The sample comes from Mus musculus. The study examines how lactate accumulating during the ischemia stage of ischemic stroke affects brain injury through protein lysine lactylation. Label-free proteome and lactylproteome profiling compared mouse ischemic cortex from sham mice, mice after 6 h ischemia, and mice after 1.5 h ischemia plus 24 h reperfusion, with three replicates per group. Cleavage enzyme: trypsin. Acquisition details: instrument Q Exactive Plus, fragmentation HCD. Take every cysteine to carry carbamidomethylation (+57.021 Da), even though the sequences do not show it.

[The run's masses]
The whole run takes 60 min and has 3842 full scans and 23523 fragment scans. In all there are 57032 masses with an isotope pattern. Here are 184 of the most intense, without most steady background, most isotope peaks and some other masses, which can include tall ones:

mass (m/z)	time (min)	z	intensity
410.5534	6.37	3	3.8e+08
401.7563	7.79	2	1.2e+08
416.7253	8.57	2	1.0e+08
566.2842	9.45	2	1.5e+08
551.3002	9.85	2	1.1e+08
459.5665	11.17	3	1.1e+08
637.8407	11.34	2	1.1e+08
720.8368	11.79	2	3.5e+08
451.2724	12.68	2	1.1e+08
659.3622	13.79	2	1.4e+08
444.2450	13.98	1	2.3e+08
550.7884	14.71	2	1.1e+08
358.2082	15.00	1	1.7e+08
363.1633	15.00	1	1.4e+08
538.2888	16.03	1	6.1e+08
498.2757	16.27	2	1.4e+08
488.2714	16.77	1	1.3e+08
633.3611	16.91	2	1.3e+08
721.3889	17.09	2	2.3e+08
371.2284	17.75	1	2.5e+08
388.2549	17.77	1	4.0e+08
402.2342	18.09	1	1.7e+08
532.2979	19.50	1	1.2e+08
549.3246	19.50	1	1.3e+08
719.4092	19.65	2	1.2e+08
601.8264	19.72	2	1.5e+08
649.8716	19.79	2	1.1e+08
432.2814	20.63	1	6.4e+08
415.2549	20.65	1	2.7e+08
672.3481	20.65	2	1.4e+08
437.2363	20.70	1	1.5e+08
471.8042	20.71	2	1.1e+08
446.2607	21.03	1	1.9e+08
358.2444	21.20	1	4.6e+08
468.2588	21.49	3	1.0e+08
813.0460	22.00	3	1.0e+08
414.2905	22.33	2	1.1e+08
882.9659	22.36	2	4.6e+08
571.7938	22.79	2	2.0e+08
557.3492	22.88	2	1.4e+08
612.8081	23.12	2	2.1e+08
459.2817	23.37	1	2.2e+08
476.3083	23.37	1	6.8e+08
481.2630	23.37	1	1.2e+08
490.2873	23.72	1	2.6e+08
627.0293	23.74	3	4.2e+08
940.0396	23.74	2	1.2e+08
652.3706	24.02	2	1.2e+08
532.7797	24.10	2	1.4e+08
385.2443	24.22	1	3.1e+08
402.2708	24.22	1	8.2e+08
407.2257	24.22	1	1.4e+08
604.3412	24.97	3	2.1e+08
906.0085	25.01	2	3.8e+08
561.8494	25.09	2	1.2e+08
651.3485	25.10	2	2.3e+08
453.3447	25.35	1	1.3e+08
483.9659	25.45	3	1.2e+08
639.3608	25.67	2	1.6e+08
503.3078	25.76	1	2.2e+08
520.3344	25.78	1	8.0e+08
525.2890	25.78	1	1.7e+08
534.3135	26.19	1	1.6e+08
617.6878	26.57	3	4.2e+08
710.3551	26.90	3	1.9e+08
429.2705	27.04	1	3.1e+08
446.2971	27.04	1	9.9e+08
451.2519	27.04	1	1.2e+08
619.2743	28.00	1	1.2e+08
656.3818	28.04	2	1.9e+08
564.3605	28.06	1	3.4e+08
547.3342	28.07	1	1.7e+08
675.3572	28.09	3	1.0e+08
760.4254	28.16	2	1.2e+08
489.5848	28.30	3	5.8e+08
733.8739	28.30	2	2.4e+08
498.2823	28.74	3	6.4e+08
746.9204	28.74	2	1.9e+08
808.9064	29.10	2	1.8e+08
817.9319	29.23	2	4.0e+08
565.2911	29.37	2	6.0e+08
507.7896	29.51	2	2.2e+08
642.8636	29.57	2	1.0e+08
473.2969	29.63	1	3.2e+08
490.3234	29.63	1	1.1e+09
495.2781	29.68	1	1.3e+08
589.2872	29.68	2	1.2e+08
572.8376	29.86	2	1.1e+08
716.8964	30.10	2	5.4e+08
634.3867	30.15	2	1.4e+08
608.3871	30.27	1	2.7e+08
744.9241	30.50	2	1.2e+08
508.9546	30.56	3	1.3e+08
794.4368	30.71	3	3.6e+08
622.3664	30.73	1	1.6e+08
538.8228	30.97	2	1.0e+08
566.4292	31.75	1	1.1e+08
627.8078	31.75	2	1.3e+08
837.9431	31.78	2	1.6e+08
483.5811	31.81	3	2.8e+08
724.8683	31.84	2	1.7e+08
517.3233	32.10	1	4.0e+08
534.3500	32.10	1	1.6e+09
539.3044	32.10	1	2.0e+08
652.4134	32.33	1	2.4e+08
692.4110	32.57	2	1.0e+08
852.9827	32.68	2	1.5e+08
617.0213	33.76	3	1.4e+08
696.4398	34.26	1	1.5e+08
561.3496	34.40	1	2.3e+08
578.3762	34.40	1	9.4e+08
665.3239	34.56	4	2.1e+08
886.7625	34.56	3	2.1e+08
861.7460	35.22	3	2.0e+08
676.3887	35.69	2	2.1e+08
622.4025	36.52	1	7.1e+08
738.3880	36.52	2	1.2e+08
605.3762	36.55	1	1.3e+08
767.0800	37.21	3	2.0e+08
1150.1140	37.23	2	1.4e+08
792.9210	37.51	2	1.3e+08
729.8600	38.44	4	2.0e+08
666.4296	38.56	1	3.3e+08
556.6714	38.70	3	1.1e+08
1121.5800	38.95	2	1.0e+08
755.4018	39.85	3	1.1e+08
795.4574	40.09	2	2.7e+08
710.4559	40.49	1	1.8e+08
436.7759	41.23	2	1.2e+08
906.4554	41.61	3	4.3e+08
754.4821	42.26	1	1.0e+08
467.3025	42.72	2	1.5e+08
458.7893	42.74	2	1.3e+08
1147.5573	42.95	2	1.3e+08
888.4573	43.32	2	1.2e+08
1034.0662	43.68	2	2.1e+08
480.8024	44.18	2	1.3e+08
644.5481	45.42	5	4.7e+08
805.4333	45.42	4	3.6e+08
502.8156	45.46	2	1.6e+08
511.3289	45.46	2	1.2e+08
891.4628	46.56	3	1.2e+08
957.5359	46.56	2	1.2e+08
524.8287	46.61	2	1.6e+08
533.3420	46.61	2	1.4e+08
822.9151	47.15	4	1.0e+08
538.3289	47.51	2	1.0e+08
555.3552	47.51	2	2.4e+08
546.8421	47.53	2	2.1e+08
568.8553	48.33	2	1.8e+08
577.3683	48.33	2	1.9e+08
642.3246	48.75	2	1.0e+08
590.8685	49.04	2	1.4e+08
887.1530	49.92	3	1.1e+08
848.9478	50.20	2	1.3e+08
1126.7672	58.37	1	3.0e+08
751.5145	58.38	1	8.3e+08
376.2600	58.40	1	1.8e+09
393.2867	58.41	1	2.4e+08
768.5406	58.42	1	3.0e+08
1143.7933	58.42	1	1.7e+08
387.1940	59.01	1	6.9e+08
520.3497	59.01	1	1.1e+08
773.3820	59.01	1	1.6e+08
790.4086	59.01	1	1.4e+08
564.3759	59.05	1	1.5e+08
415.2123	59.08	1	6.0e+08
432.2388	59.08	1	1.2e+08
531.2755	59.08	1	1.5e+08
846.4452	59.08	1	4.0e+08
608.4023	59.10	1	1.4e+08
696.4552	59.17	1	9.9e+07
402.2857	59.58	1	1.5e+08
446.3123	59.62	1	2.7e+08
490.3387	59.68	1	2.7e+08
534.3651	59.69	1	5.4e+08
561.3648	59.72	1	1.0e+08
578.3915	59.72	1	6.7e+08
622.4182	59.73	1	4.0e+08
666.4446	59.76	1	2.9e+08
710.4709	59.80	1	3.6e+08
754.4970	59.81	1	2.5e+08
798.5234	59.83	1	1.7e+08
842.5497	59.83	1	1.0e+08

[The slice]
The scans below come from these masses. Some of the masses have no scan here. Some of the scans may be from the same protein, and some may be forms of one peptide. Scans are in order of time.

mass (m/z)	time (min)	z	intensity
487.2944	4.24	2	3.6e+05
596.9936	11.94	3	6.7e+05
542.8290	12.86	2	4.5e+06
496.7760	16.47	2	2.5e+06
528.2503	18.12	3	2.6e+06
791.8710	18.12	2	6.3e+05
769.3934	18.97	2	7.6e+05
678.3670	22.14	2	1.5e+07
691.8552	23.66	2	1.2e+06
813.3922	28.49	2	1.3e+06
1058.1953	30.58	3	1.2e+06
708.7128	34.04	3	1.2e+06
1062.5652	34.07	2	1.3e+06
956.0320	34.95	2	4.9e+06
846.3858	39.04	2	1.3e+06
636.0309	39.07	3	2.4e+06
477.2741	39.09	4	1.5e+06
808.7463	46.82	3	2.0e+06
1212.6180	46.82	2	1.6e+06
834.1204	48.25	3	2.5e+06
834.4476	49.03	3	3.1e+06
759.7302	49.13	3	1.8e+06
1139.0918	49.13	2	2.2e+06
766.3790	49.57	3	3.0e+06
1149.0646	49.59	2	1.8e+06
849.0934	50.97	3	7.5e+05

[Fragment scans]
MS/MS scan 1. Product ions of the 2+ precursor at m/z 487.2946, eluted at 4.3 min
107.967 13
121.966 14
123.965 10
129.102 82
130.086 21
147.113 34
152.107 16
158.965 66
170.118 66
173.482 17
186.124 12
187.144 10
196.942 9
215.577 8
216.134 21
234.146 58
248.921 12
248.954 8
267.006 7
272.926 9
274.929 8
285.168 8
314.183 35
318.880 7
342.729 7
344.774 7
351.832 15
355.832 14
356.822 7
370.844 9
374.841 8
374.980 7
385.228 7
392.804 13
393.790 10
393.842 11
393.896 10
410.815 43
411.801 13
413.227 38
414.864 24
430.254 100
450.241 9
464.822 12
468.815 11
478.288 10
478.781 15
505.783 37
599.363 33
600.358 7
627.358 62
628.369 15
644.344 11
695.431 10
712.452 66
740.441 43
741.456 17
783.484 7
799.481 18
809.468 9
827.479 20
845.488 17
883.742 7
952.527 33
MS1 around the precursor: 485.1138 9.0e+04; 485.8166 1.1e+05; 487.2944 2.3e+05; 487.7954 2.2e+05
Peak labels: 147.113 [y1], 234.146 [y2], 285.168 [b2], 413.227 [b3], 627.358 [b4], 314.183 [b4^2], 740.441 [b5], 827.479 [b6], 129.102 [y1-H2O], 130.086 [y1-NH3], 216.134 [y2-H2O], 809.468 [b6-H2O], 385.228 [a3], 599.363 [a4], 712.452 [a5], 799.481 [a6], 478.288 [p-H2O^2], 478.781 [p-NH3^2]
First choice: RQQK[+86.0368]ISK [fairly confident]
Source protein: Calcium-dependent secretion activator 1 (Cadps, Q80TJ1)

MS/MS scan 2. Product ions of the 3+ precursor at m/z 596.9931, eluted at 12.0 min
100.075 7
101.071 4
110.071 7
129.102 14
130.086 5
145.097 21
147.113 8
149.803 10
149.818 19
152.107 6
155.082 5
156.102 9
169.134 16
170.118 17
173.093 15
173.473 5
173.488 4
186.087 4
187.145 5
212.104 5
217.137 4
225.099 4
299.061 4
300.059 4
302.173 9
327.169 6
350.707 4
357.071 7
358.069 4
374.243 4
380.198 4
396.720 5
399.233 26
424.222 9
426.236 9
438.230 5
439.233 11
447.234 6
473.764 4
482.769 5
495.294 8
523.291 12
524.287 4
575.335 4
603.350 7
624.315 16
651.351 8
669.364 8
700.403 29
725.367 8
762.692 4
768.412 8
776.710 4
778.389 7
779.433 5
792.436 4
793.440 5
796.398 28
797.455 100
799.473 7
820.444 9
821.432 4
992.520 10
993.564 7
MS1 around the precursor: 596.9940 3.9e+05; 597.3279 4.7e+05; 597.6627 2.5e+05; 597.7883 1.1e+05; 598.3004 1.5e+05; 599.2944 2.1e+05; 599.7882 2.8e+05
Peak labels: 147.113 [y1], 374.243 [y3], 603.350 [y5], 302.173 [y5^2], 700.403 [y6], 350.707 [y6^2], 797.455 [y7], 399.233 [y7^2], 993.564 [y9], 173.093 [b2], 796.398 [b7], 447.234 [b8^2], 992.520 [b9], 129.102 [y1-H2O], 130.086 [y1-NH3], 779.433 [y7-H2O], 155.082 [b2-H2O], 212.104 [b3-H2O], 778.389 [b7-H2O], 438.230 [b8-H2O^2], 145.097 [a2], 186.087 [int. GQ], 225.099 [int. SH], 327.169 [int. PTQ], 424.222 [int. PPTQ], 426.236 [int. PTQV], 439.233 [int. SHK[+86.0368]], 523.291 [int. PPTQV], 651.351 [int. PPTQVQ], 101.071 [Imm-Q], 110.071 [Imm-H]
First choice: ATGQSHK[+86.0368]PVPPTQVQK [fairly confident]
Source protein: Calcium-dependent secretion activator 1 (Cadps, Q80TJ1)

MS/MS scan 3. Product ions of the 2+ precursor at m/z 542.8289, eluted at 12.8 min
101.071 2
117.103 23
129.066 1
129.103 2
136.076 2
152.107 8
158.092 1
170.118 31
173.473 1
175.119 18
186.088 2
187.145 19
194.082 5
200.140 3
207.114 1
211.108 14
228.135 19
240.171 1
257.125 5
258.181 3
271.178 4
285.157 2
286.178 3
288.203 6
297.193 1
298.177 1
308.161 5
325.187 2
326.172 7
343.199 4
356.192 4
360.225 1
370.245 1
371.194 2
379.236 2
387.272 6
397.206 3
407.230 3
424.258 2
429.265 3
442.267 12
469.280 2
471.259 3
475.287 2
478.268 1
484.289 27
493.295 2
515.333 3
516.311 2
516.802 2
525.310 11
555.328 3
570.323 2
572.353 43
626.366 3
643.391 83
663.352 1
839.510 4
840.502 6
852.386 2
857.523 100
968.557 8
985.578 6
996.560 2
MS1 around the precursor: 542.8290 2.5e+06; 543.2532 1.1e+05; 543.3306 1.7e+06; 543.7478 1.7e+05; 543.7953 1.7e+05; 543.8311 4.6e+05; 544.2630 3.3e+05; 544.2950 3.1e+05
Peak labels: 175.119 [y1], 288.203 [y2], 387.272 [y3], 515.333 [y4], 572.353 [y5], 643.391 [y6], 857.523 [y7], 429.265 [y7^2], 985.578 [y8], 493.295 [y8^2], 228.135 [b2], 442.267 [b3], 570.323 [b5], 158.092 [y1-NH3], 271.178 [y2-NH3], 370.245 [y3-NH3], 555.328 [y5-NH3], 626.366 [y6-NH3], 840.502 [y7-NH3], 968.557 [y8-NH3], 211.108 [b2-NH3], 424.258 [b3-H2O], 200.140 [a2], 129.066 [int. AG], 186.088 [int. GQ], 257.125 [int. AGQ], 258.181 [int. K[+86.0368]A-CO], 285.157 [int. GQV], 286.178 [int. K[+86.0368]A], 343.199 [int. QK[+86.0368]], 356.192 [int. AGQV], 471.259 [int. QK[+86.0368]AG], 101.071 [Imm-Q]
First choice: VQK[+86.0368]AGQVIR [fairly confident]
Source protein: Rab GDP dissociation inhibitor alpha (Gdi1, P50396)

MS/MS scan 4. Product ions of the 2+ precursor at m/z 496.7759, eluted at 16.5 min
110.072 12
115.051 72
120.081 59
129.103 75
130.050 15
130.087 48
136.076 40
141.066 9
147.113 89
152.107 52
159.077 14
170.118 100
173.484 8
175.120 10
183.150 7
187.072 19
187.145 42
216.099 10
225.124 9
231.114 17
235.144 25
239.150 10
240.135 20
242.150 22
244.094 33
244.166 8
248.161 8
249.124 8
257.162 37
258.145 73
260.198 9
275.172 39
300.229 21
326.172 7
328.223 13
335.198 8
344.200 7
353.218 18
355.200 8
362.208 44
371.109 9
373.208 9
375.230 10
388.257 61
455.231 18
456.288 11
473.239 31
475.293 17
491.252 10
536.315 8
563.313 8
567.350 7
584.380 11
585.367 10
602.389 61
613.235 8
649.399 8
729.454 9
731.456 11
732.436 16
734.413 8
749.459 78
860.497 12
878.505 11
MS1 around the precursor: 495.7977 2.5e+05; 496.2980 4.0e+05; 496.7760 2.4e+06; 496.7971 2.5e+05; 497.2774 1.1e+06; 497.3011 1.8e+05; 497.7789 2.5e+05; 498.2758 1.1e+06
Peak labels: 147.113 [y1], 275.172 [y2], 388.257 [y3], 602.389 [y4], 749.459 [y5], 375.230 [y5^2], 878.505 [y6], 115.051 [b2], 244.094 [b3], 129.103 [y1-H2O], 130.087 [y1-NH3], 257.162 [y2-H2O], 258.145 [y2-NH3], 584.380 [y4-H2O], 585.367 [y4-NH3], 732.436 [y5-NH3], 860.497 [y6-H2O], 216.099 [a3], 159.077 [int. GE-CO], 187.072 [int. GE], 242.150 [int. LQ], 300.229 [int. K[+86.0368]L-CO], 328.223 [int. K[+86.0368]L], 362.208 [int. FK[+86.0368]], 473.239 [int. EFK[+86.0368]-H2O], 475.293 [int. FK[+86.0368]L], 491.252 [int. EFK[+86.0368]], 120.081 [Imm-F]
First choice: GGEFK[+86.0368]LQK [fairly confident]
Source protein: Calcium-dependent secretion activator 1 (Cadps, Q80TJ1)

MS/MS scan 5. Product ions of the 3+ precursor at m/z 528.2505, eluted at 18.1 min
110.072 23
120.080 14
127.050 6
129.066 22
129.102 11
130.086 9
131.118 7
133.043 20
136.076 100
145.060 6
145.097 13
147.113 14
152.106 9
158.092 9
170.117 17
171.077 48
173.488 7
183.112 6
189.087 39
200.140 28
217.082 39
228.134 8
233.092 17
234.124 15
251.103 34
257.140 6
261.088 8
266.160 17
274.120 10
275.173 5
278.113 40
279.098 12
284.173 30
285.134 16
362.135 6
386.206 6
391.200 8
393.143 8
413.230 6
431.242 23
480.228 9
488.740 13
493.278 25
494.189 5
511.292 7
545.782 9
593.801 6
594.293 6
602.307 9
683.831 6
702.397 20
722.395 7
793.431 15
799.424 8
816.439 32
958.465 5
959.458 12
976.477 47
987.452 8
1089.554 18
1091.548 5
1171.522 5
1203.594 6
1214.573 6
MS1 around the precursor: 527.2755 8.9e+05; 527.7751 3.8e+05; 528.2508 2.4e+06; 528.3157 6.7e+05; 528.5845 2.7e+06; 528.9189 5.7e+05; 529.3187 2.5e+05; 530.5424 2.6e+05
Peak labels: 147.113 [y1], 284.173 [y2], 431.242 [y3], 702.397 [y5], 816.439 [y6], 976.477 [y7], 488.740 [y7^2], 1089.554 [y8], 1203.594 [y9], 602.307 [y9^2], 683.831 [y10^2], 217.082 [b2], 494.189 [b4], 129.102 [y1-H2O], 130.086 [y1-NH3], 266.160 [y2-H2O], 413.230 [y3-H2O], 799.424 [y6-NH3], 480.228 [y7-NH3^2], 362.135 [b3-H2O], 189.087 [a2], 200.140 [int. NL-CO], 228.134 [int. NL], 251.103 [int. DY-CO], 257.140 [int. FH-CO], 274.120 [int. LC], 278.113 [int. YN], 279.098 [int. DY], 285.134 [int. FH], 386.206 [int. NGK[+86.0368]], 391.200 [int. YNL], 393.143 [int. DYN], 110.072 [Imm-H], 120.080 [Imm-F], 133.043 [Imm-C(cam)], 136.076 [Imm-Y]
First choice: TDYNLCNGK[+86.0368]FHK [fairly confident]
Source protein: Calcium-dependent secretion activator 1 (Cadps, Q80TJ1)

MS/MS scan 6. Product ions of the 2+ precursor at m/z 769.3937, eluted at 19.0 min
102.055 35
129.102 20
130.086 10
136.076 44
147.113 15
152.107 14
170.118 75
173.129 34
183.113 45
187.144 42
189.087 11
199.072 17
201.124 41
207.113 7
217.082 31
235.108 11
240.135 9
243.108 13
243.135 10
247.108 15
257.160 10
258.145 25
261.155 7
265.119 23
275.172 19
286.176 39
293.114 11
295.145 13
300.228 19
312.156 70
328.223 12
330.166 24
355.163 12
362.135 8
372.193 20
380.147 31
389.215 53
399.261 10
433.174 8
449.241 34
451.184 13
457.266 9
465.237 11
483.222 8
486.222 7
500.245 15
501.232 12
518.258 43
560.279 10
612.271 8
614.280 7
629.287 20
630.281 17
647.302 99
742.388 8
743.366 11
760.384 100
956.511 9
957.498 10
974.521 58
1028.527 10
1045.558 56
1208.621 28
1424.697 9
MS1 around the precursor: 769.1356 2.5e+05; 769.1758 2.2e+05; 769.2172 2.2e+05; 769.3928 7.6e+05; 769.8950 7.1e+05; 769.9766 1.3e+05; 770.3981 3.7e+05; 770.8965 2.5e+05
Peak labels: 147.113 [y1], 275.172 [y2], 389.215 [y3], 518.258 [y4], 647.302 [y5], 760.384 [y6], 974.521 [y7], 1045.558 [y8], 1208.621 [y9], 1424.697 [y11], 201.124 [b2], 330.166 [b3], 129.102 [y1-H2O], 130.086 [y1-NH3], 257.160 [y2-H2O], 258.145 [y2-NH3], 500.245 [y4-H2O], 501.232 [y4-NH3], 629.287 [y5-H2O], 630.281 [y5-NH3], 743.366 [y6-NH3], 956.511 [y7-H2O], 957.498 [y7-NH3], 1028.527 [y8-NH3], 183.113 [b2-H2O], 312.156 [b3-H2O], 173.129 [a2], 189.087 [int. SE-CO], 199.072 [int. SE-H2O], 207.113 [int. YA-CO], 217.082 [int. SE], 235.108 [int. YA], 243.108 [int. NQ], 243.135 [int. IE], 265.119 [int. EY-CO], 286.176 [int. AK[+86.0368]], 293.114 [int. EY], 300.228 [int. K[+86.0368]I-CO], 328.223 [int. K[+86.0368]I], 362.135 [int. SEY-H2O], 380.147 [int. SEY], 399.261 [int. AK[+86.0368]I], 449.241 [int. YAK[+86.0368]], 451.184 [int. SEYA], 457.266 [int. K[+86.0368]IE], 486.222 [int. IEEN], 102.055 [Imm-E], 136.076 [Imm-Y]
First choice: LSEYAK[+86.0368]IEENQK [fairly confident]
Source protein: Calcium-dependent secretion activator 1 (Cadps, Q80TJ1)

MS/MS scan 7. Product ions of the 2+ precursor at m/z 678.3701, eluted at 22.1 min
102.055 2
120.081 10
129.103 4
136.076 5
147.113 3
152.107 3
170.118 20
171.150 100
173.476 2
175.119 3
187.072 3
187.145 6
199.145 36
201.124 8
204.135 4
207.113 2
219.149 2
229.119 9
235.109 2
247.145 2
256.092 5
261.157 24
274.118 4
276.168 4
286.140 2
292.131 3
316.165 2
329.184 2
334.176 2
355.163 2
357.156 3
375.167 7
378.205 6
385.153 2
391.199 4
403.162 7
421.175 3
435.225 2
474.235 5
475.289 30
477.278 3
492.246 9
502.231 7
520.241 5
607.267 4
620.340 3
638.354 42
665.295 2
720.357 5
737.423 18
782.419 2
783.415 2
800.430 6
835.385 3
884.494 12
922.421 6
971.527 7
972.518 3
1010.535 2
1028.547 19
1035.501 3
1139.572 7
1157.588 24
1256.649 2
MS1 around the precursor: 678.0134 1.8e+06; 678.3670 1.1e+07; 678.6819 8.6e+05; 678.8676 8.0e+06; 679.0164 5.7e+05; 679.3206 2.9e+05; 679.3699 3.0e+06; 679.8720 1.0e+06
Peak labels: 147.113 [y1], 204.135 [y2], 261.157 [y3], 475.289 [y4], 638.354 [y5], 737.423 [y6], 884.494 [y7], 971.527 [y8], 1028.547 [y9], 1157.588 [y10], 1256.649 [y11], 199.145 [b2], 129.103 [y1-H2O], 1010.535 [y9-H2O], 1139.572 [y10-H2O], 171.150 [a2], 187.072 [int. EG], 201.124 [int. VE-CO], 207.113 [int. SF-CO], 219.149 [int. FV-CO], 229.119 [int. VE], 235.109 [int. SF], 247.145 [int. FV], 274.118 [int. GSF-H2O], 286.140 [int. VEG], 292.131 [int. GSF], 316.165 [int. SFV-H2O], 329.184 [int. K[+86.0368]GG], 334.176 [int. SFV], 378.205 [int. YK[+86.0368]], 391.199 [int. GSFV], 421.175 [int. EGSF], 435.225 [int. YK[+86.0368]G], 492.246 [int. YK[+86.0368]GG], 102.055 [Imm-E], 120.081 [Imm-F], 136.076 [Imm-Y]
First choice: VVEGSFVYK[+86.0368]GGK [fairly confident]
Source protein: Rab GDP dissociation inhibitor alpha (Gdi1, P50396)

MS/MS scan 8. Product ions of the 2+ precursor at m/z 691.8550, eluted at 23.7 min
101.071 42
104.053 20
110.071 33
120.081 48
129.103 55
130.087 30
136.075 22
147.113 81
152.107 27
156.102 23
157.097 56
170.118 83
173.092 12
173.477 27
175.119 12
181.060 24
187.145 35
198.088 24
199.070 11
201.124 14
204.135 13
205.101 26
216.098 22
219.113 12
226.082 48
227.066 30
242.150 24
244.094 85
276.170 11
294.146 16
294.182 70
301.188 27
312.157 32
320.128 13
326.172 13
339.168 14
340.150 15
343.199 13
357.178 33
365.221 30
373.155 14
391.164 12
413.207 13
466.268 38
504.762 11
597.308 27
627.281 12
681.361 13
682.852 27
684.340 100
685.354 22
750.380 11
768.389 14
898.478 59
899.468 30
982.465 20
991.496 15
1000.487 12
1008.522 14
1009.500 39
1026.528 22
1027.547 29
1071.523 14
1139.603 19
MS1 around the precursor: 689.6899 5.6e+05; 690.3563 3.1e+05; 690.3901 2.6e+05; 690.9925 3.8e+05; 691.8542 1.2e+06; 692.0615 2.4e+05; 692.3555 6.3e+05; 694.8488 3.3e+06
Peak labels: 147.113 [y1], 294.182 [y2], 365.221 [y3], 466.268 [y4], 597.308 [y5], 684.340 [y6], 898.478 [y7], 1026.528 [y8], 1139.603 [y9], 244.094 [b2], 357.178 [b3], 129.103 [y1-H2O], 130.087 [y1-NH3], 276.170 [y2-H2O], 1008.522 [y8-H2O], 1009.500 [y8-NH3], 504.762 [y8-H2O^2], 226.082 [b2-H2O], 227.066 [b2-NH3], 339.168 [b3-H2O], 340.150 [b3-NH3], 681.361 [b5-H2O], 768.389 [b6-H2O], 1000.487 [b8-H2O], 1071.523 [b9-H2O], 101.071 [a1], 216.098 [a2], 682.852 [p-H2O^2], 173.092 [int. TA], 219.113 [int. AF], 242.150 [int. IQ], 320.128 [int. SMT], 343.199 [int. QK[+86.0368]], 391.164 [int. SMTA], 104.053 [Imm-M], 120.081 [Imm-F]
First choice: QDIQK[+86.0368]SMTAFK [fairly confident]
Source protein: Rho guanine nucleotide exchange factor 7 (Arhgef7, Q9ES28)

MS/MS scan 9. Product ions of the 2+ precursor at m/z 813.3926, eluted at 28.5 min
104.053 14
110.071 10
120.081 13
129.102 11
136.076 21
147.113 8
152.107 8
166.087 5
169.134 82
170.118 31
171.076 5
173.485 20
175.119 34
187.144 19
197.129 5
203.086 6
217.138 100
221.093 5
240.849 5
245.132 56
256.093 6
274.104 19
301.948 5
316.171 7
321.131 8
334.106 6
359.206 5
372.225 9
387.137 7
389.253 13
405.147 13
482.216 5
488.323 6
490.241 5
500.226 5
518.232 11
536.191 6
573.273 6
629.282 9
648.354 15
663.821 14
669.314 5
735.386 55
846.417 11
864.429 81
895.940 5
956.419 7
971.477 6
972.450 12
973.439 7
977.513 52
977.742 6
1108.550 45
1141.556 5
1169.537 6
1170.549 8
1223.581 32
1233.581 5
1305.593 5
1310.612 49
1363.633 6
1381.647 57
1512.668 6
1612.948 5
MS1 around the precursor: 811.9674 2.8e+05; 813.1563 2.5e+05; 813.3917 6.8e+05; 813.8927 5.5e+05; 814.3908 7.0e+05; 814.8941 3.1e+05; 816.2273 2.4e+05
Peak labels: 175.119 [y1], 389.253 [y2], 488.323 [y3], 648.354 [y4], 735.386 [y5], 864.429 [y6], 977.513 [y7], 1108.550 [y8], 1223.581 [y9], 1310.612 [y10], 1381.647 [y11], 245.132 [b2], 316.171 [b3], 518.232 [b5], 372.225 [y2-NH3], 846.417 [y6-H2O], 1363.633 [y11-H2O], 500.226 [b5-H2O], 217.138 [a2], 203.086 [int. MA], 256.093 [int. ASD-H2O], 274.104 [int. ASD], 334.106 [int. SDM], 405.147 [int. MASD], 104.053 [Imm-M]
First choice: LMASDMIESCVK[+86.0368]R [fairly confident]
Source protein: Calcium-dependent secretion activator 1 (Cadps, Q80TJ1)

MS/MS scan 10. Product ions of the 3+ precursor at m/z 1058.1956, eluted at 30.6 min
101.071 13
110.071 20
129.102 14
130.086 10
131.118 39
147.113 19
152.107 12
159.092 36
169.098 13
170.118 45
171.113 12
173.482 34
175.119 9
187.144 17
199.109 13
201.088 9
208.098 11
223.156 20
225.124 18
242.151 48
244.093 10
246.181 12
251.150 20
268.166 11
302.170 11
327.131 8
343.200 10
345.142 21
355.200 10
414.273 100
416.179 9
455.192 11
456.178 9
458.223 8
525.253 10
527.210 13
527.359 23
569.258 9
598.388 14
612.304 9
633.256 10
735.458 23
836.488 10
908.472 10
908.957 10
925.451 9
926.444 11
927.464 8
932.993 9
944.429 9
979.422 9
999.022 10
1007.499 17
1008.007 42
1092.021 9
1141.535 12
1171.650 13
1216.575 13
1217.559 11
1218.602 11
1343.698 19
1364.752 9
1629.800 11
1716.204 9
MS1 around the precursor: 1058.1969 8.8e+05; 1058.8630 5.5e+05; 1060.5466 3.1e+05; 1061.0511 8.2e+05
Peak labels: 147.113 [y1], 246.181 [y2], 414.273 [y4], 527.359 [y5], 598.388 [y6], 735.458 [y7], 836.488 [y8], 1171.650 [y11], 1343.698 [y13], 1629.800 [y16], 908.472 [y17^2], 1007.499 [y19^2], 242.151 [b2], 343.200 [b3], 458.223 [b4], 944.429 [b9], 129.102 [y1-H2O], 130.086 [y1-NH3], 225.124 [b2-NH3], 569.258 [b5-NH3], 1141.535 [b10-NH3], 169.098 [int. PA], 171.113 [int. AV], 199.109 [int. PT], 201.088 [int. AE], 244.093 [int. DQ], 268.166 [int. PAV], 302.170 [int. SK[+86.0368]], 327.131 [int. QTD-H2O], 345.142 [int. QTD], 416.179 [int. TDQA], 101.071 [Imm-Q], 110.071 [Imm-H], 159.092 [Imm-W], 1008.007 [y19^2 iso1]
First choice: LQTDQAEASK[+86.0368]PTWGTQGDFSTTHALPAVK picked at isotope +1 [fairly confident]
Source protein: Calcium-dependent secretion activator 1 (Cadps, Q80TJ1)

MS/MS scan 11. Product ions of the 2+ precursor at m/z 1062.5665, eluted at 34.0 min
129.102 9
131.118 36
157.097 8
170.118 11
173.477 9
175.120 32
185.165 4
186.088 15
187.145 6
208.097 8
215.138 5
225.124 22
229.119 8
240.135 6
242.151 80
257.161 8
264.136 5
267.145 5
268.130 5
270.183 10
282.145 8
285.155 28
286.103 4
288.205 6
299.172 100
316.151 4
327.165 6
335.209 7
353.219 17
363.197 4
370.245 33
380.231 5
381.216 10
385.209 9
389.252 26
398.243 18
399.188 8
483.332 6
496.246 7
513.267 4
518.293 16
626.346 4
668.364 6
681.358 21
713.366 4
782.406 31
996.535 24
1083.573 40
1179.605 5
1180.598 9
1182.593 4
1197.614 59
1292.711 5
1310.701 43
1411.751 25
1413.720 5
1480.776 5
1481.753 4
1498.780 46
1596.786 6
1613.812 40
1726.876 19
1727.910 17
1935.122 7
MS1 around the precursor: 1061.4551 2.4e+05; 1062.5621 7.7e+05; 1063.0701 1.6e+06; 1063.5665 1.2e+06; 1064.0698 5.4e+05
Peak labels: 175.120 [y1], 288.205 [y2], 389.252 [y3], 518.293 [y4], 681.358 [y5], 782.406 [y6], 996.535 [y7], 1083.573 [y8], 1197.614 [y9], 1310.701 [y10], 1411.751 [y11], 1498.780 [y12], 1613.812 [y13], 1726.876 [y14], 242.151 [b2], 299.172 [b3], 398.243 [b4], 626.346 [b6], 1179.605 [y9-H2O], 1180.598 [y9-NH3], 1480.776 [y12-H2O], 1481.753 [y12-NH3], 1596.786 [y13-NH3], 225.124 [b2-NH3], 282.145 [b3-NH3], 380.231 [b4-H2O], 381.216 [b4-NH3], 370.245 [a4], 129.102 [int. GV-CO], 157.097 [int. GV], 186.088 [int. QG], 187.145 [int. TL-CO], 215.138 [int. TL], 229.119 [int. LD], 270.183 [int. GVL], 285.155 [int. QGV], 316.151 [int. LDS], 385.209 [int. GVLD]
First choice: LQGVLDSTLNSK[+86.0368]TYETIR [fairly confident]
Source protein: Calcium-dependent secretion activator 1 (Cadps, Q80TJ1)

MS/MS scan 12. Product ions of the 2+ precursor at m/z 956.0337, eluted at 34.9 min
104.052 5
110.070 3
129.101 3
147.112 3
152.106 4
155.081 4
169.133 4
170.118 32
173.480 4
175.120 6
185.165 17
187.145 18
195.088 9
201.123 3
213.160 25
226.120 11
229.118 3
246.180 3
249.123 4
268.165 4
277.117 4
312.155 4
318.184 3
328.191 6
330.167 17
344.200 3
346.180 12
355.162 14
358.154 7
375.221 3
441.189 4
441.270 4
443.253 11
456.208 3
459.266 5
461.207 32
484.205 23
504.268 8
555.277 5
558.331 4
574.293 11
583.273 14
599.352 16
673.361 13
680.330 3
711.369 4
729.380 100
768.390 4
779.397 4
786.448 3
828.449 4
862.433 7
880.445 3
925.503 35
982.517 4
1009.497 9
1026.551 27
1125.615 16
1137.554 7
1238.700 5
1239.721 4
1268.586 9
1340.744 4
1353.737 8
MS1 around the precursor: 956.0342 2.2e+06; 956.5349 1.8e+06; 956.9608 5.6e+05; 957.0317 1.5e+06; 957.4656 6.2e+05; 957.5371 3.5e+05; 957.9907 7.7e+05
Peak labels: 147.112 [y1], 246.180 [y2], 375.221 [y3], 504.268 [y4], 729.380 [y6], 828.449 [y7], 925.503 [y8], 1026.551 [y9], 1125.615 [y10], 1238.700 [y11], 1353.737 [y12], 213.160 [b2], 344.200 [b3], 558.331 [b4], 673.361 [b5], 786.448 [b6], 129.101 [y1-H2O], 711.369 [y6-H2O], 185.165 [a2], 201.123 [int. VT], 226.120 [int. PQ], 229.118 [int. DI], 318.184 [int. MK[+86.0368]-CO], 330.167 [int. K[+86.0368]D], 346.180 [int. MK[+86.0368]], 355.162 [int. PQE], 443.253 [int. K[+86.0368]DI], 459.266 [int. LMK[+86.0368]], 461.207 [int. MK[+86.0368]D], 484.205 [int. PQEE], 574.293 [int. LMK[+86.0368]D], 583.273 [int. PQEEV], 680.330 [int. PVPQEE], 104.052 [Imm-M]
First choice: VLMK[+86.0368]DIVTPVPQEEVK [fairly confident]
Source protein: Calcium-dependent secretion activator 1 (Cadps, Q80TJ1)

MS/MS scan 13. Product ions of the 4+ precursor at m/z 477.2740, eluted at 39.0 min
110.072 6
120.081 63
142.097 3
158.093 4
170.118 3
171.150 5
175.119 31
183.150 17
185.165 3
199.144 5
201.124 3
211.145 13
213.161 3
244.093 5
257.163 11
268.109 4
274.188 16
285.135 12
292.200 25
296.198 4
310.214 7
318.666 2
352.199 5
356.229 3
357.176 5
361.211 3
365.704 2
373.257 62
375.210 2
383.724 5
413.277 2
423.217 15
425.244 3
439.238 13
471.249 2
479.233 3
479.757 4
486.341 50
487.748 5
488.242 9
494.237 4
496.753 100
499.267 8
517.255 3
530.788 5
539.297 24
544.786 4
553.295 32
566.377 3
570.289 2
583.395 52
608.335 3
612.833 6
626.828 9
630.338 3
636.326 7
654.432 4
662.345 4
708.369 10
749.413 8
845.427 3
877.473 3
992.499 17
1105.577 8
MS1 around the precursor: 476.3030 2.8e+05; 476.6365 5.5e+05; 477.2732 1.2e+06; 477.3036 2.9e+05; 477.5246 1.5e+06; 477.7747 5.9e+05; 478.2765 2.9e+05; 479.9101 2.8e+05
Peak labels: 175.119 [y1], 274.188 [y2], 373.257 [y3], 486.341 [y4], 583.395 [y5], 292.200 [y5^2], 654.432 [y6], 285.135 [b2], 499.267 [b3], 636.326 [b4], 318.666 [b4^2], 749.413 [b5], 375.210 [b5^2], 877.473 [b6], 439.238 [b6^2], 992.499 [b7], 496.753 [b7^2], 1105.577 [b8], 553.295 [b8^2], 626.828 [b9^2], 662.345 [b10^2], 158.093 [y1-NH3], 257.163 [y2-NH3], 356.229 [y3-NH3], 487.748 [b7-H2O^2], 488.242 [b7-NH3^2], 544.786 [b8-NH3^2], 608.335 [a4], 171.150 [int. VV-CO], 183.150 [int. PL-CO], 185.165 [int. LV-CO], 199.144 [int. VV], 211.145 [int. PL], 213.161 [int. LV], 244.093 [int. QD], 310.214 [int. PLV], 352.199 [int. HK[+86.0368]], 357.176 [int. LQD], 494.237 [int. HLQD], 110.072 [Imm-H], 120.081 [Imm-F]
First choice: FHK[+86.0368]HLQDLFAPLVVR [fairly confident]
Source protein: Calcium-dependent secretion activator 1 (Cadps, Q80TJ1)

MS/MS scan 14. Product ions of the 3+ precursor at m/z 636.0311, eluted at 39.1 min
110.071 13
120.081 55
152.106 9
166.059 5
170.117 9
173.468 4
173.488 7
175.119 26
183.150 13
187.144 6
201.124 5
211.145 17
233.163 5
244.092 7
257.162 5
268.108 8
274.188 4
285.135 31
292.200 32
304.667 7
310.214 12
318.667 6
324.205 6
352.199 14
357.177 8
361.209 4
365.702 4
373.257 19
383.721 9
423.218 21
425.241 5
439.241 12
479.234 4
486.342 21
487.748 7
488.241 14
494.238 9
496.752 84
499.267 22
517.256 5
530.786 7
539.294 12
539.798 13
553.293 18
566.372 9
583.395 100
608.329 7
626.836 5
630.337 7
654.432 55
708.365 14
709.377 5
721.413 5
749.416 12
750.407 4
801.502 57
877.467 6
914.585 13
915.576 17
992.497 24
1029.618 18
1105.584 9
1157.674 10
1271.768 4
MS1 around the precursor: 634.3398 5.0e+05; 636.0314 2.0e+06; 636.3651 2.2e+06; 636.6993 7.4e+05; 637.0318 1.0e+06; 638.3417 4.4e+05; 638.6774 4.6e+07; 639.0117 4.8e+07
Same neutral mass as scan 13, at another charge and at about the same time. Recurring here: that scan's b9^2, y1, y2, y3, y4, y5, y5^2 and y6.
Peak labels: 175.119 [y1], 274.188 [y2], 373.257 [y3], 486.342 [y4], 583.395 [y5], 292.200 [y5^2], 654.432 [y6], 801.502 [y7], 914.585 [y8], 1029.618 [y9], 1157.674 [y10], 285.135 [b2], 499.267 [b3], 318.667 [b4^2], 749.416 [b5], 877.467 [b6], 439.241 [b6^2], 992.497 [b7], 496.752 [b7^2], 1105.584 [b8], 553.293 [b8^2], 626.836 [b9^2], 257.162 [y2-NH3], 566.372 [y5-NH3], 487.748 [b7-H2O^2], 488.241 [b7-NH3^2], 721.413 [a5], 183.150 [int. PL-CO], 211.145 [int. PL], 244.092 [int. QD], 310.214 [int. PLV], 324.205 [int. HK[+86.0368]-CO], 352.199 [int. HK[+86.0368]], 357.177 [int. LQD], 494.238 [int. HLQD], 110.071 [Imm-H], 120.081 [Imm-F]
First choice: FHK[+86.0368]HLQDLFAPLVVR [fairly confident]
Source protein: Calcium-dependent secretion activator 1 (Cadps, Q80TJ1)

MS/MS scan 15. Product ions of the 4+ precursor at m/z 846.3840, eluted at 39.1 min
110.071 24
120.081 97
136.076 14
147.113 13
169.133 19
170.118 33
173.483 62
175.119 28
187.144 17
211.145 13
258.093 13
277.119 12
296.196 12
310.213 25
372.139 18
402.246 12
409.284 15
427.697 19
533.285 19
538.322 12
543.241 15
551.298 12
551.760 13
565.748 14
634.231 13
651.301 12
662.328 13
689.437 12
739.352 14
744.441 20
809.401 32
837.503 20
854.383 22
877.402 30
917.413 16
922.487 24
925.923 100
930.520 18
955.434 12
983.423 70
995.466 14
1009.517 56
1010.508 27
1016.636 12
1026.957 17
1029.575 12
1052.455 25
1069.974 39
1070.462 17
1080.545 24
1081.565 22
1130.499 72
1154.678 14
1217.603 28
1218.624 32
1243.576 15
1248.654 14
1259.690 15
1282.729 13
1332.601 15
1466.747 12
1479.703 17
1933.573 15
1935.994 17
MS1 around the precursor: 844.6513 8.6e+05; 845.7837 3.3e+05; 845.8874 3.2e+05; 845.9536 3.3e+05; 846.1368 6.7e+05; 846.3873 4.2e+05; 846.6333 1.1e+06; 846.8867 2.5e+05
Peak labels: 175.119 [y1], 402.246 [y3], 533.285 [y4], 662.328 [y5], 809.401 [y6], 922.487 [y7], 1009.517 [y8], 1080.545 [y9], 1217.603 [y10], 1479.703 [y12], 877.402 [y14^2], 925.923 [y15^2], 1069.974 [y18^2], 551.298 [b4], 739.352 [b6], 854.383 [b7], 427.697 [b7^2], 983.423 [b8], 1130.499 [b9], 565.748 [b9^2], 1243.576 [b10], 917.413 [y15-NH3^2], 955.434 [a8], 258.093 [int. PC], 277.119 [int. EF], 634.231 [int. PCNFD], 110.071 [Imm-H], 120.081 [Imm-F]
First choice: AQK[+86.0368]HGMDEFISSNPCNFDHASLFEMVQR picked at isotope +1 [tentative]; or AQK[+86.0368]HGMDEFISSN[+0.9840]PCNFDHASLFEMVQR [doubtful]
Deamidation and a 13C precursor both add about 1 Da.
Source protein: Calcium-dependent secretion activator 1 (Cadps, Q80TJ1)

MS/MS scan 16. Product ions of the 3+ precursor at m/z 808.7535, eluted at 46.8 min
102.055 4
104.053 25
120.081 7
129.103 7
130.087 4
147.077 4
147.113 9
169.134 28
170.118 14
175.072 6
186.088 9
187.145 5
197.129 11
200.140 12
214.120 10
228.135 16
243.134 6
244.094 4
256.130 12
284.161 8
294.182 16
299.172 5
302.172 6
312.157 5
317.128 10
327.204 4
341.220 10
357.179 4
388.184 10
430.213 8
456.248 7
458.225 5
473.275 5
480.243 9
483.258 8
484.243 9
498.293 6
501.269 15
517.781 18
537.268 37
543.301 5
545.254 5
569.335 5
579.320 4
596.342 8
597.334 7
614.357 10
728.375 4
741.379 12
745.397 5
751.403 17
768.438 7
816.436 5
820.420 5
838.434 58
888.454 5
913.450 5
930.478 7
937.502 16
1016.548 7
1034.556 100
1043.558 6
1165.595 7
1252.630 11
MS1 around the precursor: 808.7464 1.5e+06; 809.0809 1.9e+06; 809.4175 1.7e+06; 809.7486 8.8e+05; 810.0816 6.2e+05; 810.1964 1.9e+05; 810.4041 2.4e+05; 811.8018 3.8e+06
Peak labels: 147.113 [y1], 294.182 [y2], 480.243 [y4], 537.268 [y5], 751.403 [y6], 838.434 [y7], 937.502 [y8], 1034.556 [y9], 517.781 [y9^2], 1165.595 [y10], 1252.630 [y11], 175.072 [b2], 388.184 [b4], 501.269 [b5], 614.357 [b6], 745.397 [b7], 816.436 [b8], 930.478 [b9], 1043.558 [b10], 129.103 [y1-H2O], 130.087 [y1-NH3], 820.420 [y7-H2O], 1016.548 [y9-H2O], 256.130 [b3-H2O], 483.258 [b5-H2O], 484.243 [b5-NH3], 596.342 [b6-H2O], 913.450 [b9-NH3], 147.077 [a2], 473.275 [a5], 169.134 [int. PV-CO], 186.088 [int. AN], 197.129 [int. PV], 200.140 [int. NL-CO], 214.120 [int. VN], 228.135 [int. NL], 243.134 [int. LE], 244.094 [int. GGE], 284.161 [int. PVS], 299.172 [int. ANL], 302.172 [int. SK[+86.0368]], 317.128 [int. MAN], 327.204 [int. VNL], 341.220 [int. NLL], 357.179 [int. NLE], 430.213 [int. LMAN], 458.225 [int. K[+86.0368]GGE], 498.293 [int. PVSK[+86.0368]], 102.055 [Imm-E], 104.053 [Imm-M], 120.081 [Imm-F]
First choice: SSVNLLMANLESMPVSK[+86.0368]GGEFK [fairly confident]
Source protein: Calcium-dependent secretion activator 1 (Cadps, Q80TJ1)

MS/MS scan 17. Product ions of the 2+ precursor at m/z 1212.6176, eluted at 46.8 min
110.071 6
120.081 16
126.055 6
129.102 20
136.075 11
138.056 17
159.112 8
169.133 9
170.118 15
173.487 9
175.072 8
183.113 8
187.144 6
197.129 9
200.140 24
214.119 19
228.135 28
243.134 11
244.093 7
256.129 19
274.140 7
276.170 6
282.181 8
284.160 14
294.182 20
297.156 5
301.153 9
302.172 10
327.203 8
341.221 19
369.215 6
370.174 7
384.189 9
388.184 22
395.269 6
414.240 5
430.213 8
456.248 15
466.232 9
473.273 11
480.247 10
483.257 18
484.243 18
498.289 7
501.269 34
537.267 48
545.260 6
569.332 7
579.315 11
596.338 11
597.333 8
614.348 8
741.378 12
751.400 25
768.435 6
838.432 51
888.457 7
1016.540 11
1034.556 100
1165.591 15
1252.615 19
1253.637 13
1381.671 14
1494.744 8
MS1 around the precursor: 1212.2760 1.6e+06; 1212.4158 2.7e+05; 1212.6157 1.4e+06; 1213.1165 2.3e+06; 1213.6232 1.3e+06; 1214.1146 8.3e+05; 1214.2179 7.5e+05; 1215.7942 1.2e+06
The same neutral mass as scan 16, in a different charge state and at about the same time. Shared peaks include scan 16's y2, y4, y5, y6, y7, y9, y10 and y11.
Peak labels: 294.182 [y2], 480.247 [y4], 537.267 [y5], 751.400 [y6], 838.432 [y7], 1034.556 [y9], 1165.591 [y10], 1252.615 [y11], 1381.671 [y12], 1494.744 [y13], 175.072 [b2], 274.140 [b3], 388.184 [b4], 501.269 [b5], 614.348 [b6], 129.102 [y1-H2O], 276.170 [y2-H2O], 1016.540 [y9-H2O], 256.129 [b3-H2O], 370.174 [b4-H2O], 483.257 [b5-H2O], 484.243 [b5-NH3], 596.338 [b6-H2O], 597.333 [b6-NH3], 473.273 [a5], 169.133 [int. PV-CO], 197.129 [int. PV], 200.140 [int. NL-CO], 214.119 [int. VN], 228.135 [int. NL], 243.134 [int. LE], 244.093 [int. GGE], 284.160 [int. PVS], 301.153 [int. SVN], 302.172 [int. SK[+86.0368]], 327.203 [int. VNL], 341.221 [int. NLL], 430.213 [int. LMAN], 120.081 [Imm-F]
First choice: SSVNLLMANLESMPVSK[+86.0368]GGEFK [fairly confident]
Source protein: Calcium-dependent secretion activator 1 (Cadps, Q80TJ1)

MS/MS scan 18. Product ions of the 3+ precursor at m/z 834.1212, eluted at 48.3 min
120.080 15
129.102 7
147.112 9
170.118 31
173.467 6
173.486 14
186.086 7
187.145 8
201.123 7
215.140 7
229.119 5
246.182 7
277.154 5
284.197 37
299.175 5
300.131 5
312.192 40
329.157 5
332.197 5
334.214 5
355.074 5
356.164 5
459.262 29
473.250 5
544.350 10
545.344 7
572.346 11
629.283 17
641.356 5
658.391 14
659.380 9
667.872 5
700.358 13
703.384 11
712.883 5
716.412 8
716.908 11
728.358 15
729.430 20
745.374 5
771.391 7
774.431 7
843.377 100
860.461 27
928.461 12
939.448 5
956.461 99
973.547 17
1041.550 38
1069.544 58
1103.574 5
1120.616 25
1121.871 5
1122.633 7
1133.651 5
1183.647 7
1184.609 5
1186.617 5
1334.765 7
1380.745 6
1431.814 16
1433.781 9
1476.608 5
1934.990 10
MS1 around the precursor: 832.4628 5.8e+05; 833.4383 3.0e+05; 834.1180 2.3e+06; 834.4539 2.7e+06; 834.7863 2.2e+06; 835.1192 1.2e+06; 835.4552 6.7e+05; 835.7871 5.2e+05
Peak labels: 147.112 [y1], 246.182 [y2], 544.350 [y5], 658.391 [y6], 729.430 [y7], 860.461 [y8], 973.547 [y9], 1120.616 [y10], 1334.765 [y11], 667.872 [y11^2], 1431.814 [y12], 716.412 [y12^2], 329.157 [b3], 629.283 [b5], 728.358 [b6], 843.377 [b7], 956.461 [b8], 1069.544 [b9], 1380.745 [b11], 129.102 [y1-H2O], 641.356 [y6-NH3], 1103.574 [y10-NH3], 356.164 [b6-NH3^2], 939.448 [b8-NH3], 700.358 [a6], 928.461 [a8], 1041.550 [a9], 186.086 [int. AN], 201.123 [int. DL-CO], 229.119 [int. DL], 284.197 [int. PK[+86.0368]-CO], 299.175 [int. GQL], 300.131 [int. NGQ], 312.192 [int. PK[+86.0368]], 459.262 [int. PK[+86.0368]F], 572.346 [int. IPK[+86.0368]F], 703.384 [int. PK[+86.0368]FLM], 120.080 [Imm-F], 716.908 [y12^2 iso1]
First choice: GRDWNVDLIPK[+86.0368]FLMANGQLVK [fairly confident]
Source protein: Rab GDP dissociation inhibitor alpha (Gdi1, P50396) (or a close relative)

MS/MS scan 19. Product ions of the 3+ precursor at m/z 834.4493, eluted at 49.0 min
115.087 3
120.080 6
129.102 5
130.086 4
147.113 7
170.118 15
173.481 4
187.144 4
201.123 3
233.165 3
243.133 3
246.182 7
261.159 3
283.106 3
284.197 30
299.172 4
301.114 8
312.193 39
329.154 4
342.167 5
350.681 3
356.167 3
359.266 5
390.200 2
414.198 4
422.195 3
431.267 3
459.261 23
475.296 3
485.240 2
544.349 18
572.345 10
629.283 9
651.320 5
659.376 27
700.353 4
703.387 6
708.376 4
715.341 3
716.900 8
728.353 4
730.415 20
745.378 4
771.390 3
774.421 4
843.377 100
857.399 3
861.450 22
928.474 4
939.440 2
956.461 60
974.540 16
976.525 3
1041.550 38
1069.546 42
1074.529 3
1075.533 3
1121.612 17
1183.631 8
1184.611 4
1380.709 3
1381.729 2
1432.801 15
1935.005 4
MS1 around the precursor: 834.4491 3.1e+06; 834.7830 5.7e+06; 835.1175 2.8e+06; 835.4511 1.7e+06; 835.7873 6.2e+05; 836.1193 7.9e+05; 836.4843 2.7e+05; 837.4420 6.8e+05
Relative to scan 18, the neutral mass is about 0.98 Da heavier. Shared peaks include scan 18's b5, b6, b7, b8, b9, y1, y2 and y5. Moved by the same mass: scan 18's y6 to 659.376, y7 to 730.415, y8 to 861.450, y9 to 974.540, y10 to 1121.612.
Peak labels: 147.113 [y1], 246.182 [y2], 359.266 [y3], 544.349 [y5], 659.376 [y6], 730.415 [y7], 861.450 [y8], 974.540 [y9], 1121.612 [y10], 1432.801 [y12], 716.900 [y12^2], 329.154 [b3], 629.283 [b5], 728.353 [b6], 843.377 [b7], 422.195 [b7^2], 956.461 [b8], 1069.546 [b9], 1380.709 [b11], 129.102 [y1-H2O], 130.086 [y1-NH3], 708.376 [y12-NH3^2], 356.167 [b6-NH3^2], 939.440 [b8-NH3], 700.353 [a6], 928.474 [a8], 1041.550 [a9], 233.165 [int. FL-CO], 261.159 [int. FL], 284.197 [int. PK[+86.0368]-CO], 299.172 [int. GQL], 301.114 [int. N[+0.9840]GQ], 312.193 [int. PK[+86.0368]], 414.198 [int. N[+0.9840]GQL], 459.261 [int. PK[+86.0368]F], 475.296 [int. K[+86.0368]FL], 572.345 [int. IPK[+86.0368]F], 703.387 [int. PK[+86.0368]FLM], 774.421 [int. PK[+86.0368]FLMA], 120.080 [Imm-F]
First choice: GRDWNVDLIPK[+86.0368]FLMAN[+0.9840]GQLVK [fairly confident]
Source protein: Rab GDP dissociation inhibitor alpha (Gdi1, P50396) (or a close relative)

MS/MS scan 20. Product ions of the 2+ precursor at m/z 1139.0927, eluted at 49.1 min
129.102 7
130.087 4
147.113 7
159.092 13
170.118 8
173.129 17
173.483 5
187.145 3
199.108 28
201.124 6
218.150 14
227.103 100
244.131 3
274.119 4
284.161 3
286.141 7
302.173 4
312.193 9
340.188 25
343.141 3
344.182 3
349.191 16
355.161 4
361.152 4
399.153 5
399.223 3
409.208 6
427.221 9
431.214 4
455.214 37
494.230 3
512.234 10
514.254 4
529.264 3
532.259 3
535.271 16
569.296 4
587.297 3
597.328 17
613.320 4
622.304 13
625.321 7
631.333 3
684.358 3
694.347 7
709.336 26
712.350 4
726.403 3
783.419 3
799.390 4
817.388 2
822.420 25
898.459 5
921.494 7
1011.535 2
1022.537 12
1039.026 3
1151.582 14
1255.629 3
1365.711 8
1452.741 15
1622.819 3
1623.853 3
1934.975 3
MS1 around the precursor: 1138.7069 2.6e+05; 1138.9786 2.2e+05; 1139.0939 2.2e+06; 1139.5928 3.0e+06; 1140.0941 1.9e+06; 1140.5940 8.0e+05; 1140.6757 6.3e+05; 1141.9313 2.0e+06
Peak labels: 147.113 [y1], 218.150 [y2], 349.191 [y3], 535.271 [y4], 622.304 [y5], 709.336 [y6], 822.420 [y7], 921.494 [y8], 1022.537 [y9], 1151.582 [y10], 1365.711 [y11], 1452.741 [y12], 783.419 [y13^2], 1039.026 [y18^2], 201.124 [b2], 427.221 [b4], 712.350 [b7], 129.102 [y1-H2O], 130.087 [y1-NH3], 409.208 [b4-H2O], 694.347 [b7-H2O], 173.129 [a2], 399.223 [a4], 684.358 [a7], 199.108 [int. PE-CO], 227.103 [int. PE], 274.119 [int. SW], 284.161 [int. SK[+86.0368]-H2O], 286.141 [int. IDG], 302.173 [int. SK[+86.0368]], 340.188 [int. LPE], 343.141 [int. SSW-H2O], 344.182 [int. K[+86.0368]E], 361.152 [int. SSW], 431.214 [int. SK[+86.0368]E], 455.214 [int. PEID], 512.234 [int. PEIDG], 532.259 [int. SK[+86.0368]ET], 625.321 [int. PEIDGL], 159.092 [Imm-W]
First choice: SLPEIDGLSK[+86.0368]ETVLSSWMAK [fairly confident]
Source protein: Calcium-dependent secretion activator 1 (Cadps, Q80TJ1)

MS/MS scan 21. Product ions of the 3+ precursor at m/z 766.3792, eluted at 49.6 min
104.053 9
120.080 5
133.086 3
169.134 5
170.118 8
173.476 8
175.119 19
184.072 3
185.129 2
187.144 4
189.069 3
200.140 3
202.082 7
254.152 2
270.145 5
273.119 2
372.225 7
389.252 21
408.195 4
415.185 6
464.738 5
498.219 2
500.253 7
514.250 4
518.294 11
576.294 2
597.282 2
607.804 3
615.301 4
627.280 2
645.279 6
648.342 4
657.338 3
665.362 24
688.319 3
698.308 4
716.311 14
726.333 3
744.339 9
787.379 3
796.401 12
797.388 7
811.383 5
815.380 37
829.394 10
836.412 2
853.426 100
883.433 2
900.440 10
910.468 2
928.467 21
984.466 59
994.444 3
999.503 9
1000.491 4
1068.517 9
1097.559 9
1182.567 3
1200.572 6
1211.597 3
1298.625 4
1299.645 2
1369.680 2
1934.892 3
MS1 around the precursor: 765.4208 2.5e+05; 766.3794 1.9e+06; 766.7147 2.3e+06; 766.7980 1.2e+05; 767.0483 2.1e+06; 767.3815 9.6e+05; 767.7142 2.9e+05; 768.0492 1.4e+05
Peak labels: 175.119 [y1], 389.252 [y2], 518.294 [y3], 665.362 [y4], 796.401 [y5], 853.426 [y6], 984.466 [y7], 1097.559 [y8], 1211.597 [y9], 1298.625 [y10], 1369.680 [y11], 514.250 [b5], 615.301 [b6], 744.339 [b7], 815.380 [b8], 928.467 [b9], 999.503 [b10], 1200.572 [b12], 372.225 [y2-NH3], 648.342 [y4-NH3], 836.412 [y6-NH3], 883.433 [y15-H2O^2], 597.282 [b6-H2O], 726.333 [b7-H2O], 910.468 [b9-H2O], 1068.517 [b11-H2O], 1182.567 [b12-H2O], 169.134 [a2], 184.072 [int. SN-H2O], 185.129 [int. AL], 189.069 [int. MG], 202.082 [int. SN], 273.119 [int. ASN], 415.185 [int. PSTE], 104.053 [Imm-M], 120.080 [Imm-F]
First choice: VPSTETEALASNLMGMFEK[+86.0368]R [fairly confident]
Source protein: Rab GDP dissociation inhibitor alpha (Gdi1, P50396)

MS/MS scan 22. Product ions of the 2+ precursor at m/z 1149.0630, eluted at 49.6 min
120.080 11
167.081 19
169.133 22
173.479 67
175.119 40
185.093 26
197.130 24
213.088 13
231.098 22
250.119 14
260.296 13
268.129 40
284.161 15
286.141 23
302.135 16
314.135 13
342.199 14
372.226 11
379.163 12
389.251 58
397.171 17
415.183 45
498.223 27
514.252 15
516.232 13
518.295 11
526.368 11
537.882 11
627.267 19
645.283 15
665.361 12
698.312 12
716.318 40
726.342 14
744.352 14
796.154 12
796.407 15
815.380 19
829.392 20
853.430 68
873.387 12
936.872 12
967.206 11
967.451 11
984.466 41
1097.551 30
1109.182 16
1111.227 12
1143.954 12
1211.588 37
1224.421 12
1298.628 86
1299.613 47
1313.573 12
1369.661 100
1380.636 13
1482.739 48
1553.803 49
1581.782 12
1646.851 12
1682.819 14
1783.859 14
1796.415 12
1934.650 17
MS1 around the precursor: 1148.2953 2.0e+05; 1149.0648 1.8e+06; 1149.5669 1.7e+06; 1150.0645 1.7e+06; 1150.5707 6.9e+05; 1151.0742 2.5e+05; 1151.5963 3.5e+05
Same neutral mass as scan 21, in a different charge state and at about the same time. The peaks in common include scan 21's y4, y5, y6, y7, y8, y9, y10 and y11.
Peak labels: 175.119 [y1], 389.251 [y2], 518.295 [y3], 665.361 [y4], 796.407 [y5], 853.430 [y6], 984.466 [y7], 1097.551 [y8], 1211.588 [y9], 1298.628 [y10], 1369.661 [y11], 1482.739 [y12], 1553.803 [y13], 1682.819 [y14], 1783.859 [y15], 197.130 [b2], 284.161 [b3], 514.252 [b5], 744.352 [b7], 815.380 [b8], 372.226 [y2-NH3], 967.451 [y7-NH3], 726.342 [b7-H2O], 169.133 [a2], 167.081 [int. PS-H2O], 185.093 [int. PS], 213.088 [int. TE-H2O], 231.098 [int. TE], 268.129 [int. PST-H2O], 286.141 [int. PST], 302.135 [int. TEA], 415.183 [int. PSTE], 516.232 [int. PSTET], 120.080 [Imm-F]
First choice: VPSTETEALASNLMGMFEK[+86.0368]R [fairly confident]
Source protein: Rab GDP dissociation inhibitor alpha (Gdi1, P50396)

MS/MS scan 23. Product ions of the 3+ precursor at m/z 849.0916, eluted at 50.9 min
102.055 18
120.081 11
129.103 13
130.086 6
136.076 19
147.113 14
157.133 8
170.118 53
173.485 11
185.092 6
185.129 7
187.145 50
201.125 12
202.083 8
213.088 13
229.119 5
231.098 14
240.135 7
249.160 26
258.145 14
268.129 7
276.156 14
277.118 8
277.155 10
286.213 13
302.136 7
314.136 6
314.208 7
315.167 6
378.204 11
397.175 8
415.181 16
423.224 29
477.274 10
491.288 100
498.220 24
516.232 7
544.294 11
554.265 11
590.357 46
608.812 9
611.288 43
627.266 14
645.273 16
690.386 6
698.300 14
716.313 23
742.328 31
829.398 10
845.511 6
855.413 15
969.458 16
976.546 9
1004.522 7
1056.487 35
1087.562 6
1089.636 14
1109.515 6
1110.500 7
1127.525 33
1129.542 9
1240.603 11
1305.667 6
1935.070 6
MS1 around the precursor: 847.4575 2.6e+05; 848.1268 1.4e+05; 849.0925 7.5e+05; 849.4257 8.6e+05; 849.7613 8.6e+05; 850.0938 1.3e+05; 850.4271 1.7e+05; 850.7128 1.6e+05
Peak labels: 147.113 [y1], 276.156 [y2], 423.224 [y3], 554.265 [y4], 611.288 [y5], 742.328 [y6], 855.413 [y7], 969.458 [y8], 1056.487 [y9], 1127.525 [y10], 1240.603 [y11], 277.155 [b2], 491.288 [b3], 590.357 [b4], 1305.667 [b11], 129.103 [y1-H2O], 130.086 [y1-NH3], 258.145 [y2-H2O], 1109.515 [y10-H2O], 1110.500 [y10-NH3], 1087.562 [b9-H2O], 544.294 [b9-H2O^2], 608.812 [b10-H2O^2], 249.160 [a2], 157.133 [int. AL-CO], 185.092 [int. PS], 185.129 [int. AL], 202.083 [int. SN], 213.088 [int. TE-H2O], 231.098 [int. TE], 277.118 [int. FE], 286.213 [int. K[+86.0368]V-CO], 302.136 [int. TEA], 314.208 [int. K[+86.0368]V], 315.167 [int. SNL], 378.204 [int. YK[+86.0368]], 415.181 [int. PSTE], 477.274 [int. YK[+86.0368]V], 516.232 [int. PSTET], 645.273 [int. PSTETE], 102.055 [Imm-E], 120.081 [Imm-F], 136.076 [Imm-Y]
First choice: IYK[+86.0368]VPSTETEALASNLMGMFEK [fairly confident]
Source protein: Rab GDP dissociation inhibitor alpha (Gdi1, P50396)

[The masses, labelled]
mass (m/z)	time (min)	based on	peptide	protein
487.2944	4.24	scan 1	RQQK[+86.0368]ISK	Cadps
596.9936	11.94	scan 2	ATGQSHK[+86.0368]PVPPTQVQK	Cadps
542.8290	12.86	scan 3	VQK[+86.0368]AGQVIR	Gdi1
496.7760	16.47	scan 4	GGEFK[+86.0368]LQK	Cadps
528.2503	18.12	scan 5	TDYNLCNGK[+86.0368]FHK	Cadps
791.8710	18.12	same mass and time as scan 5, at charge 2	TDYNLCNGK[+86.0368]FHK	Cadps
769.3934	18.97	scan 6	LSEYAK[+86.0368]IEENQK	Cadps
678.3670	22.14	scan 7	VVEGSFVYK[+86.0368]GGK	Gdi1
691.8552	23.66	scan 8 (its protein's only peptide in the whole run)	QDIQK[+86.0368]SMTAFK	Arhgef7 (rests on one peptide)
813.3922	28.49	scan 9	LMASDMIESCVK[+86.0368]R	Cadps
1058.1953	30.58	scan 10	LQTDQAEASK[+86.0368]PTWGTQGDFSTTHALPAVK picked at isotope +1	Cadps
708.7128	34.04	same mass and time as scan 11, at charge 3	LQGVLDSTLNSK[+86.0368]TYETIR	Cadps
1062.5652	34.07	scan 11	LQGVLDSTLNSK[+86.0368]TYETIR	Cadps
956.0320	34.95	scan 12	VLMK[+86.0368]DIVTPVPQEEVK	Cadps
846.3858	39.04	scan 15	AQK[+86.0368]HGMDEFISSNPCNFDHASLFEMVQR picked at isotope +1 (uncertain)	Cadps
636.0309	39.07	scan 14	FHK[+86.0368]HLQDLFAPLVVR	Cadps
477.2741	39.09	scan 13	FHK[+86.0368]HLQDLFAPLVVR	Cadps
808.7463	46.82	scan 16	SSVNLLMANLESMPVSK[+86.0368]GGEFK	Cadps
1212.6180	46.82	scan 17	SSVNLLMANLESMPVSK[+86.0368]GGEFK	Cadps
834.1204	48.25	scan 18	GRDWNVDLIPK[+86.0368]FLMANGQLVK	Gdi1 (or a close relative)
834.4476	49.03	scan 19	GRDWNVDLIPK[+86.0368]FLMAN[+0.9840]GQLVK	Gdi1 (or a close relative)
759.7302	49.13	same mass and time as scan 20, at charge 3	SLPEIDGLSK[+86.0368]ETVLSSWMAK	Cadps
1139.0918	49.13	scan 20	SLPEIDGLSK[+86.0368]ETVLSSWMAK	Cadps
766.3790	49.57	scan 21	VPSTETEALASNLMGMFEK[+86.0368]R	Gdi1
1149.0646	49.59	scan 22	VPSTETEALASNLMGMFEK[+86.0368]R	Gdi1
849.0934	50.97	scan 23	IYK[+86.0368]VPSTETEALASNLMGMFEK	Gdi1

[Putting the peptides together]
- Scans 1, 2, 4, 5, 6, 9, 10, 11, 12, 13, 14, 15, 16, 17 and 20: 13 peptides of Calcium-dependent secretion activator 1 (Cadps, Q80TJ1). These scans cover residues 142-148, 219-238, 343-367, 429-457, 620-635, 662-689, 822-837, 855-866, 962-985, 1100-1112 and 1304-1321 of its 1355 residues.
- Scans 3, 7, 18, 19, 21, 22 and 23: 5 peptides of Rab GDP dissociation inhibitor alpha (Gdi1, P50396). These scans cover residues 69-89, 104-138 and 291-299 of its 447 residues. 1 of the peptides could also come from a close relative.